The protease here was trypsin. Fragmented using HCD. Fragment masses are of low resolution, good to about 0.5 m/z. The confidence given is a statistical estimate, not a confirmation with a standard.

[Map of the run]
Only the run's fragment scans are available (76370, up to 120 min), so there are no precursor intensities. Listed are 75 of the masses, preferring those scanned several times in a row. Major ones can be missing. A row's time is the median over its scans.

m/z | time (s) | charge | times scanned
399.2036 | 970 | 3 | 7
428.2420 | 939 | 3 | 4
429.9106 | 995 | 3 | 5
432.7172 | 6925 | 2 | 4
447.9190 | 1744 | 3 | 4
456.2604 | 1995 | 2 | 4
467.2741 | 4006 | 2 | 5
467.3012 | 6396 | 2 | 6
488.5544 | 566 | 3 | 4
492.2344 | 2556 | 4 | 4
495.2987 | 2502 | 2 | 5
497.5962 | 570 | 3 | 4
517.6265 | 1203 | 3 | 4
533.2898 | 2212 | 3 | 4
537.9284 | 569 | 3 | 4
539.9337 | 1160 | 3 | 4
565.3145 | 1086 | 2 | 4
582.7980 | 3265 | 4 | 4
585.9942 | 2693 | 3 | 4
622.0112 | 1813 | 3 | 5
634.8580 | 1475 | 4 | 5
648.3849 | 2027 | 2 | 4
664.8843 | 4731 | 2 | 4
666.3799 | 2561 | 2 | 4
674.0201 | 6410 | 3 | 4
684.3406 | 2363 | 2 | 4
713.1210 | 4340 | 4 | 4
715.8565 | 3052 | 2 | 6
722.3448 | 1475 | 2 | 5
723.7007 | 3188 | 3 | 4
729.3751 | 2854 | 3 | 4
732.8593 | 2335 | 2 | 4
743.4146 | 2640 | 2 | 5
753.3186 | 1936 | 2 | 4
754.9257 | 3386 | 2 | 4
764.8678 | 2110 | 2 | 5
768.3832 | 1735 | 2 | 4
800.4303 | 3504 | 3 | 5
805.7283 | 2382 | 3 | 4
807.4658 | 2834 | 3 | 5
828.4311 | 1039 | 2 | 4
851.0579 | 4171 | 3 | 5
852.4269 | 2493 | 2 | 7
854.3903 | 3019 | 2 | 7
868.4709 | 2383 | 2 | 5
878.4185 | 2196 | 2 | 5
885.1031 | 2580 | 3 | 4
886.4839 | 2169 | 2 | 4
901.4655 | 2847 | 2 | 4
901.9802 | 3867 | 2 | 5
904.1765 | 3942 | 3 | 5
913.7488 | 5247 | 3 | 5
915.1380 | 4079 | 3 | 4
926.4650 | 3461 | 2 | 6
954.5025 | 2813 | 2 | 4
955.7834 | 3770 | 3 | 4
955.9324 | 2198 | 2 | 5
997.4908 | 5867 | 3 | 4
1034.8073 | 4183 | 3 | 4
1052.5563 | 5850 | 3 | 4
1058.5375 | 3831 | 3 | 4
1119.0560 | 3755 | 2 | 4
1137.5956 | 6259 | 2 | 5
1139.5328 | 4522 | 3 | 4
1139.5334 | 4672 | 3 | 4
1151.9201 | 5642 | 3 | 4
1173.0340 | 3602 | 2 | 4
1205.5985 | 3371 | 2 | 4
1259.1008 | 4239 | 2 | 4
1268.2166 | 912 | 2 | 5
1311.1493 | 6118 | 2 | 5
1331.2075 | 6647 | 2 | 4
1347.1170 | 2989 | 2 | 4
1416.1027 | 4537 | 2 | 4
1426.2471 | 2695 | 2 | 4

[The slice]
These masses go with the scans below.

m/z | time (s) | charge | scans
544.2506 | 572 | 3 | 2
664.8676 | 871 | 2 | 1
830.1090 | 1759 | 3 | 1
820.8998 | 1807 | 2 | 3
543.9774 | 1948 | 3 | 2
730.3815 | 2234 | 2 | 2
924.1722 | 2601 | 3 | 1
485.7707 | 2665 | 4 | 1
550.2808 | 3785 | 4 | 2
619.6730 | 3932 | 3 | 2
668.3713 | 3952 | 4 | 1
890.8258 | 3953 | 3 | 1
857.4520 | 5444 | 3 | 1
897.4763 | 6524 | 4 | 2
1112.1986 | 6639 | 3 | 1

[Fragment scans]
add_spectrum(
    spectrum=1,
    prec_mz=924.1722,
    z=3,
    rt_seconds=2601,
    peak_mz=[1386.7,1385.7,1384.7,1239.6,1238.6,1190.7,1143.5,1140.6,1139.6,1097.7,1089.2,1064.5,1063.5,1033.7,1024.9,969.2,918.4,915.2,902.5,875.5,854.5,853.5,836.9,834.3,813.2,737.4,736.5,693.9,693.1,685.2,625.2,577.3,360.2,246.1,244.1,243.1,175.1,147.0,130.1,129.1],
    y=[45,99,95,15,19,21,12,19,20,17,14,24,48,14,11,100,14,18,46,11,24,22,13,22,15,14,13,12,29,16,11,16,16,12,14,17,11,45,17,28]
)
Top hit: FDKWQEPPPVKQVKPLPAPLDGQR
Conf.: fairly high, 90%
Competing matches: -
Ions assigned: [(175.1, "y1"), (360.2, "y3"), (853.5, "y8"), (1063.5, "y10"), (969.2, "y18++"), (1033.7, "y19++"), (1097.7, "y20++"), (1190.7, "y21++"), (836.9, "y22+++"), (875.5, "y23+++"), (577.3, "b4"), (834.3, "b6"), (854.5, "b14++"), (902.5, "b15++"), (246.1, "b2-NH3"), (1139.6, "b20-H2O++"), (918.4, "precursor-H2O+++"), (1064.5, "y10 iso1")]

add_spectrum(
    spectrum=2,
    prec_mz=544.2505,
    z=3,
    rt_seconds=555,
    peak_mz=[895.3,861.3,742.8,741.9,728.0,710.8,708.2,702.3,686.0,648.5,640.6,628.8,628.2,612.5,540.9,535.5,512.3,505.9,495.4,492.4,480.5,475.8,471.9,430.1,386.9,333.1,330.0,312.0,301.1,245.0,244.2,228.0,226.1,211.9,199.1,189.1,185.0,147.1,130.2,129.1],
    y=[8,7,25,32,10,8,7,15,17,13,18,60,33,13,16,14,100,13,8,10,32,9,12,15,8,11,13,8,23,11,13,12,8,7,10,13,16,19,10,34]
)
Top hit: not identified

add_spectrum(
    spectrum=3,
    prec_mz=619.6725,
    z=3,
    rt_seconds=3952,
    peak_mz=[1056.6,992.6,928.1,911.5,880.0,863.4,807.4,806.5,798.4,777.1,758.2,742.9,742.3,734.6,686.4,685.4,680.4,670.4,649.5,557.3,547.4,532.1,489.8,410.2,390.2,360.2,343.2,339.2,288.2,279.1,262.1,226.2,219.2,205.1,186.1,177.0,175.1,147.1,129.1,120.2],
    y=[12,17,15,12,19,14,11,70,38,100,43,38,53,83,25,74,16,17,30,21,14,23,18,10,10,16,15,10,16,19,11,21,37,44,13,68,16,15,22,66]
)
Top hit: GFGQPQLAM(+15.99)ILPLDGRK
Conf.: high, 99%
Competing matches: -
Ions assigned: [(147.1, "y1"), (360.2, "y3"), (685.4, "y6"), (798.4, "y7"), (911.5, "y8"), (734.6, "y13++"), (205.1, "b2"), (262.1, "b3"), (390.2, "b4"), (129.1, "y1-H2O"), (177.0, "a2"), (343.2, "y6++ or y3-NH3"), (120.2, "imm(F)"), (686.4, "y6 iso1")]

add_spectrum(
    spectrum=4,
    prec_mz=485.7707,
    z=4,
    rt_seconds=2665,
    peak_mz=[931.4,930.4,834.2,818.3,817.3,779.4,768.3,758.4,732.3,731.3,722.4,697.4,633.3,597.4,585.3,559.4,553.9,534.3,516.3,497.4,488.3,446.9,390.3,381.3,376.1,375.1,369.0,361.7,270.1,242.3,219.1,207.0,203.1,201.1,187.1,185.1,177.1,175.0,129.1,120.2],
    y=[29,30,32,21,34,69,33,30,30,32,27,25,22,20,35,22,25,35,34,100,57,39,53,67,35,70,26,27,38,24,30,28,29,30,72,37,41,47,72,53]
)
Top hit: KIFEDNSLTIGHTPLVR
Conf.: high, 99%
Competing matches: -
Ions assigned: [(175.0, "y1"), (585.3, "y5"), (722.4, "y6"), (361.7, "y6++"), (779.4, "y7"), (390.3, "y7++"), (446.9, "y8++"), (497.4, "y9++"), (553.9, "y10++"), (597.4, "y11++"), (242.3, "b2"), (633.3, "b5"), (930.4, "b8-NH3"), (834.2, "b7 or b15++"), (120.2, "imm(F)")]

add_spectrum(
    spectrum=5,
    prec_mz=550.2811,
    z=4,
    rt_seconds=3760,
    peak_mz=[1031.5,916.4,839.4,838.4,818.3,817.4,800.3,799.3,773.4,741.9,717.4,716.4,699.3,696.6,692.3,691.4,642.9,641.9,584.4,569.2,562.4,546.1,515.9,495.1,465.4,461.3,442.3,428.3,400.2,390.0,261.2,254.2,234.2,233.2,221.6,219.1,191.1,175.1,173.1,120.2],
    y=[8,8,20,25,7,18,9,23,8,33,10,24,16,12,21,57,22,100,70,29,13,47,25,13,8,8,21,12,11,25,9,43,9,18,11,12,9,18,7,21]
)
Top hit: (+43.01)-PLLDSFTVDHTRMEAPAVR
Conf.: fairly high, 85%
Competing matches: -
Ions assigned: [(175.1, "y1"), (173.1, "y3++"), (442.3, "y4"), (221.6, "y4++"), (773.4, "y7"), (465.4, "y8++"), (515.9, "y9++"), (584.4, "y10++"), (390.0, "y10+++"), (641.9, "y11++"), (428.3, "y11+++"), (691.4, "y12++"), (461.3, "y12+++"), (741.9, "y13++"), (495.1, "y13+++"), (254.2, "b2"), (569.2, "b5"), (716.4, "b6"), (817.4, "b7"), (1031.5, "b9"), (799.3, "b7-H2O"), (546.1, "precursor-H2O++++"), (120.2, "imm(F)"), (717.4, "b6 iso1"), (800.3, "b7-H2O iso1"), (818.3, "b7 iso1")]

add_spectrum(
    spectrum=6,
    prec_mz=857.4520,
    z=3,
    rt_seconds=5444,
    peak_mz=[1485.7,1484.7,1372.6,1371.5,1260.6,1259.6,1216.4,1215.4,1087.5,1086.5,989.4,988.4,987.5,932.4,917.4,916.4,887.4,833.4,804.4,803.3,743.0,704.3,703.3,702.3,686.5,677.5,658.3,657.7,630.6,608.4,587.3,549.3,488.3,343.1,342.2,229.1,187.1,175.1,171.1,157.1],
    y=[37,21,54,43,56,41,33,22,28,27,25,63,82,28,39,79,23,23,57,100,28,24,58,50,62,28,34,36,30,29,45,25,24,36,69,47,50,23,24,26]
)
Top hit: (-17.03)-QLDQTTQRFNVGLVAITDVQNAR
Conf.: high, 99%
Competing matches: -
Ions assigned: [(175.1, "y1"), (488.3, "y4"), (587.3, "y5"), (702.3, "y6"), (803.3, "y7"), (916.4, "y8"), (987.5, "y9"), (1086.5, "y10"), (887.4, "y16++"), (1215.4, "b10"), (608.4, "b10++"), (657.7, "b11++"), (1371.5, "b12"), (686.5, "b12++"), (1484.7, "b13"), (743.0, "b13++"), (157.1, "y1-H2O"), (342.2, "y3-H2O"), (677.5, "b12-H2O++"), (804.4, "y7 iso1"), (917.4, "y8 iso1"), (988.4, "y9 iso1")]

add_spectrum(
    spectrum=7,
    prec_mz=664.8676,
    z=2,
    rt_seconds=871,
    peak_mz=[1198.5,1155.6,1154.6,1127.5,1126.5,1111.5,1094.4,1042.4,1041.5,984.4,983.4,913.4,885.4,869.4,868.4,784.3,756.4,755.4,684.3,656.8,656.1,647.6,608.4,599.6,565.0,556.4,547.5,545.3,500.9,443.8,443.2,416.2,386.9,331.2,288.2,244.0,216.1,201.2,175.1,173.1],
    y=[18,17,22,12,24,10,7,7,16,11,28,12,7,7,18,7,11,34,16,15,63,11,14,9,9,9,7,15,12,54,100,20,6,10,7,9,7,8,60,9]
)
Top hit: LSQDLAREQIR
Conf.: high, 99%
Competing matches: -
Ions assigned: [(175.1, "y1"), (288.2, "y2"), (416.2, "y3"), (545.3, "y4"), (386.9, "y6++"), (443.2, "y7++"), (500.9, "y8++"), (565.0, "y9++"), (608.4, "y10++"), (201.2, "b2"), (784.3, "b7"), (913.4, "b8"), (1041.5, "b9"), (1154.6, "b10"), (684.3, "y5-NH3"), (755.4, "y6-NH3"), (868.4, "y7-NH3"), (983.4, "y8-NH3"), (1111.5, "y9-NH3"), (1198.5, "y10-NH3"), (173.1, "a2"), (656.1, "precursor-H2O++"), (756.4, "y6-NH3 iso1"), (869.4, "y7-NH3 iso1"), (984.4, "y8-NH3 iso1"), (1042.4, "b9 iso1"), (1155.6, "b10 iso1")]

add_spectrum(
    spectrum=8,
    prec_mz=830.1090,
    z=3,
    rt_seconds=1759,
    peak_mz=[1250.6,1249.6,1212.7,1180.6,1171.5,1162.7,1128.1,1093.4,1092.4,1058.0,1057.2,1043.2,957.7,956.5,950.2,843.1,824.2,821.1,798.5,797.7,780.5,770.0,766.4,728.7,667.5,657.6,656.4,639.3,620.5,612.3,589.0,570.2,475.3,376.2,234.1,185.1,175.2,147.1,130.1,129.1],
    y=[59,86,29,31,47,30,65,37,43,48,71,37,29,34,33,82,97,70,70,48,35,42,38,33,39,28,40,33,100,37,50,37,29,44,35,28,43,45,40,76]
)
Top hit: VGERQPLLGPPESMREHVVAASK selected as M+1
Conf.: medium, 65%
Competing matches: -
Ions assigned: [(147.1, "y1"), (234.1, "y2"), (376.2, "y4"), (475.3, "y5"), (797.7, "y15++"), (667.5, "b6"), (780.5, "b7"), (1092.4, "b20++"), (728.7, "b20+++"), (1171.5, "b22++"), (129.1, "a2 or y1-H2O"), (570.2, "b5 or y16+++")]

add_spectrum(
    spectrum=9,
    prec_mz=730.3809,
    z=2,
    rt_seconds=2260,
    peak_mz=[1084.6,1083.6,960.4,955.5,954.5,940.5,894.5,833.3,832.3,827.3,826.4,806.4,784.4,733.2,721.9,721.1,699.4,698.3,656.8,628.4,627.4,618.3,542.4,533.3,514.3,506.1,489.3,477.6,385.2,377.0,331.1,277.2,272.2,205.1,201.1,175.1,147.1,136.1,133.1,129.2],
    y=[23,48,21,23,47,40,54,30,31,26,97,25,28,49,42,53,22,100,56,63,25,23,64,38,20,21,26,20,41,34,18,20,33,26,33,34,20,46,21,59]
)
Top hit: FGGN(+0.98)EKQALELPR
Conf.: high, 98%
Competing matches: -
Ions assigned: [(175.1, "y1"), (272.2, "y2"), (385.2, "y3"), (514.3, "y4"), (627.4, "y5"), (698.3, "y6"), (826.4, "y7"), (954.5, "y8"), (477.6, "y8++"), (1083.6, "y9"), (542.4, "y9++"), (628.4, "y11++"), (656.8, "y12++"), (205.1, "b2"), (377.0, "b4"), (506.1, "b5"), (721.1, "precursor-H2O++"), (699.4, "y6 iso1"), (827.3, "y7 iso1"), (955.5, "y8 iso1"), (1084.6, "y9 iso1")]

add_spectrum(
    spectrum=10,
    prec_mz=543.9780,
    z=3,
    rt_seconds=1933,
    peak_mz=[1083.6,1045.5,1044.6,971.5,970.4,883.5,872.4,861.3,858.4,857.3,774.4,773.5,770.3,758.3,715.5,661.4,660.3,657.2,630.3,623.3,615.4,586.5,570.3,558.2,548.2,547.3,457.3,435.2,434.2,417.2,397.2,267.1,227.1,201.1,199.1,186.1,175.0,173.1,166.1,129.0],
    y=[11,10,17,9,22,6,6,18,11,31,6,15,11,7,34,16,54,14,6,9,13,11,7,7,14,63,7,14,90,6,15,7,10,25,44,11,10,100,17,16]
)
Top hit: TVAEGKGN(+0.98)VILIGTTR
Conf.: fairly high, 95%
Competing matches: -
Ions assigned: [(175.0, "y1"), (434.2, "y4"), (547.3, "y5"), (660.3, "y6"), (773.5, "y7"), (872.4, "y8"), (1044.6, "y10"), (615.4, "y12++"), (715.5, "y14++"), (201.1, "b2"), (758.3, "b8"), (857.3, "b9"), (970.4, "b10"), (1083.6, "b11"), (417.2, "y4-NH3"), (173.1, "a2"), (558.2, "a6"), (435.2, "y4 iso1"), (548.2, "y5 iso1"), (661.4, "y6 iso1"), (774.4, "y7 iso1"), (858.4, "b9 iso1"), (971.5, "b10 iso1"), (1045.5, "y10 iso1")]

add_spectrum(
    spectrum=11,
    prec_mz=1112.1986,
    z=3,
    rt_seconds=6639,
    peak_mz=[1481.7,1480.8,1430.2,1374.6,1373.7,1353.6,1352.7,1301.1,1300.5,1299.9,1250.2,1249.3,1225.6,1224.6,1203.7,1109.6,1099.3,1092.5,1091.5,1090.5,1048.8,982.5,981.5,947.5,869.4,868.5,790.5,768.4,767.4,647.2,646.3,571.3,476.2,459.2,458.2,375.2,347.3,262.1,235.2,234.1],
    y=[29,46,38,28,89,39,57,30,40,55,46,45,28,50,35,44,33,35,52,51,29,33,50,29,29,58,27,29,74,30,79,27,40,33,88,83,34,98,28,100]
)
Top hit: NFITLFTGN(+0.98)ETSDTWFNAAIAMNKPWSEK
Conf.: low, 50%
Competing matches: NFITLFTGNETSDTWFN(+0.98)AAIAMNKPWSEK - very low, 25%
Ions assigned for the first candidate: [(646.3, "y5"), (1090.5, "y9"), (1203.7, "y10"), (947.5, "y16++"), (1048.8, "y18++"), (1099.3, "y19++"), (1299.9, "y23++"), (1373.7, "y24++"), (1430.2, "y25++"), (1480.8, "y26++"), (262.1, "b2"), (375.2, "b3"), (476.2, "b4"), (458.2, "b4-H2O"), (571.3, "b5-H2O"), (234.1, "a2"), (347.3, "a3"), (459.2, "b4-H2O iso1"), (647.2, "y5 iso1")]

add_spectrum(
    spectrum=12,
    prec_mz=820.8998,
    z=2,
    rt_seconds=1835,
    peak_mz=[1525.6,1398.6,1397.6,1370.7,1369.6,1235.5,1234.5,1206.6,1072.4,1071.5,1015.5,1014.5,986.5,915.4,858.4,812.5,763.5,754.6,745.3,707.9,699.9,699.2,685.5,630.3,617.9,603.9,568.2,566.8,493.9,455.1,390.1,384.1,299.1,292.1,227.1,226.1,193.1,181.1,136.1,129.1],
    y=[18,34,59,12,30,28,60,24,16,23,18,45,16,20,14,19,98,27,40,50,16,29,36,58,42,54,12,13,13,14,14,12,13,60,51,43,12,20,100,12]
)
Top hit: TRKEN(+0.98)DLGVGYYQP
Conf.: fairly high, 95%
Competing matches: -
Ions assigned: [(630.3, "b5"), (745.3, "b6"), (858.4, "b7"), (915.4, "b8"), (1014.5, "b9"), (1071.5, "b10"), (1234.5, "b11"), (617.9, "b11++"), (1397.6, "b12"), (1525.6, "b13"), (763.5, "b13++"), (226.1, "y2-H2O"), (227.1, "y2-NH3"), (390.1, "y3-NH3"), (986.5, "a9"), (1206.6, "a11"), (1369.6, "a12"), (136.1, "imm(Y)"), (1015.5, "b9 iso1"), (1072.4, "b10 iso1"), (1235.5, "b11 iso1"), (1398.6, "b12 iso1")]

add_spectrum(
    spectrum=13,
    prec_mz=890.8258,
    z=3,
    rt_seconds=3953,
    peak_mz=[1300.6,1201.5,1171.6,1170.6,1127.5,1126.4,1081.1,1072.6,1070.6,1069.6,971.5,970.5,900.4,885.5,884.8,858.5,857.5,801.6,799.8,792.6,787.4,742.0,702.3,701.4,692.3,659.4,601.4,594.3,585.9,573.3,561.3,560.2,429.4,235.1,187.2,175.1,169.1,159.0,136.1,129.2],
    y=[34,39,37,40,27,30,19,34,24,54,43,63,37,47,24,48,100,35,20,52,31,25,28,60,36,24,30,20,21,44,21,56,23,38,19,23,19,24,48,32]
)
Top hit: RVGETLMIGDEVTVTVLGVKGNQVR
Conf.: high, 99%
Competing matches: -
Ions assigned: [(175.1, "y1"), (573.3, "y5"), (701.4, "y6"), (857.5, "y8"), (429.4, "y8++"), (970.5, "y9"), (1069.6, "y10"), (1170.6, "y11"), (585.9, "y11++"), (787.4, "b7"), (900.4, "b8"), (1072.6, "b10"), (1201.5, "b11"), (601.4, "b11++"), (1300.6, "b12"), (801.6, "b15++"), (692.3, "b13-H2O++"), (742.0, "b14-H2O++"), (792.6, "b15-H2O++"), (884.8, "precursor-H2O+++"), (702.3, "y6 iso1"), (858.5, "y8 iso1"), (971.5, "y9 iso1"), (1070.6, "y10 iso1"), (1171.6, "y11 iso1")]

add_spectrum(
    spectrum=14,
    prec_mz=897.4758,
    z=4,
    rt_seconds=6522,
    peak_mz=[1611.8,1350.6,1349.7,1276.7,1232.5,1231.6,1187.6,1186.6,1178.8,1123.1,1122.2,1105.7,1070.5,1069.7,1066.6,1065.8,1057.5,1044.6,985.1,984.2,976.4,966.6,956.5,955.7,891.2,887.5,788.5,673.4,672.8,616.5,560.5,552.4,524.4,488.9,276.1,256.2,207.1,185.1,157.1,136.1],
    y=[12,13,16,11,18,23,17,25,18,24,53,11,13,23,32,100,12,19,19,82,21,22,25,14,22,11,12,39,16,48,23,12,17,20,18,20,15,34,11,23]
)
Top hit: IAAPFKQAEFQILYGEGINFYGELVDLGVKEK
Conf.: high, 99%
Competing matches: -
Ions assigned: [(276.1, "y2"), (673.4, "y6"), (788.5, "y7"), (887.5, "y8"), (1186.6, "y11"), (1349.7, "y12"), (891.2, "y16++"), (955.7, "y17++"), (984.2, "y18++"), (1065.8, "y19++"), (1122.2, "y20++"), (1178.8, "y21++"), (185.1, "b2"), (256.2, "b3"), (956.5, "b9"), (552.4, "b10++"), (1231.6, "b11"), (616.5, "b11++"), (672.8, "b12++"), (157.1, "a2"), (136.1, "imm(Y)"), (1187.6, "y11 iso1"), (1232.5, "b11 iso1")]

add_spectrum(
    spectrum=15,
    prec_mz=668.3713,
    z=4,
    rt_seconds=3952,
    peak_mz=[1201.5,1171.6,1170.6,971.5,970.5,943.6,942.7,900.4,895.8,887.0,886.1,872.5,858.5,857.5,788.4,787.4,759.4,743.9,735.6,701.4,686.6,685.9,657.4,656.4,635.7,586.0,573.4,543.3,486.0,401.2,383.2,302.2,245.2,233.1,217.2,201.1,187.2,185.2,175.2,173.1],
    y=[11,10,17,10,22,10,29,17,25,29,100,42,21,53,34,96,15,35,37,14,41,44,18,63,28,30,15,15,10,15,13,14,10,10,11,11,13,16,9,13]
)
Same neutral mass as scan 13, in a different charge state and at about the same time. The peaks in common include scan 13's b8, b11, y1, y5, y8, y9, y11 and y11++.
Top hit: RVGETLMIGDEVTVTVLGVKGNQVR
Conf.: high, 99%
Competing matches: -
Ions assigned: [(175.2, "y1"), (573.4, "y5"), (857.5, "y8"), (970.5, "y9"), (486.0, "y9++"), (1170.6, "y11"), (586.0, "y11++"), (635.7, "y12++"), (685.9, "y13++"), (735.6, "y14++"), (886.1, "y17++"), (942.7, "y18++"), (743.9, "y21+++"), (543.3, "b5"), (656.4, "b6"), (787.4, "b7"), (900.4, "b8"), (1201.5, "b11"), (759.4, "a7"), (872.5, "a8"), (701.4, "y6 or b13++"), (657.4, "b6 iso1"), (788.4, "b7 iso1"), (858.5, "y8 iso1"), (971.5, "y9 iso1"), (1171.6, "y11 iso1")]

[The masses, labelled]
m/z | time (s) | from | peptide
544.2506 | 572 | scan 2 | unassigned
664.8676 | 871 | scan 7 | LSQDLAREQIR
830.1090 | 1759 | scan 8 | VGERQPLLGPPESMREHVVAASK selected as M+1 (uncertain)
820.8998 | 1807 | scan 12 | TRKEN(+0.98)DLGVGYYQP
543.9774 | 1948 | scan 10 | TVAEGKGN(+0.98)VILIGTTR
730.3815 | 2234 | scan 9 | FGGN(+0.98)EKQALELPR
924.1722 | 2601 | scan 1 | FDKWQEPPPVKQVKPLPAPLDGQR
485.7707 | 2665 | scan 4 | KIFEDNSLTIGHTPLVR
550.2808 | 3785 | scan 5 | (+43.01)-PLLDSFTVDHTRMEAPAVR
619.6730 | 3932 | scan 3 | GFGQPQLAM(+15.99)ILPLDGRK
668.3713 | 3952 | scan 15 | RVGETLMIGDEVTVTVLGVKGNQVR
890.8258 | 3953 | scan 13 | RVGETLMIGDEVTVTVLGVKGNQVR
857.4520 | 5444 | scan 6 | (-17.03)-QLDQTTQRFNVGLVAITDVQNAR
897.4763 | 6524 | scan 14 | IAAPFKQAEFQILYGEGINFYGELVDLGVKEK
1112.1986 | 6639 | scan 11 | NFITLFTGN(+0.98)ETSDTWFNAAIAMNKPWSEK (only a guess)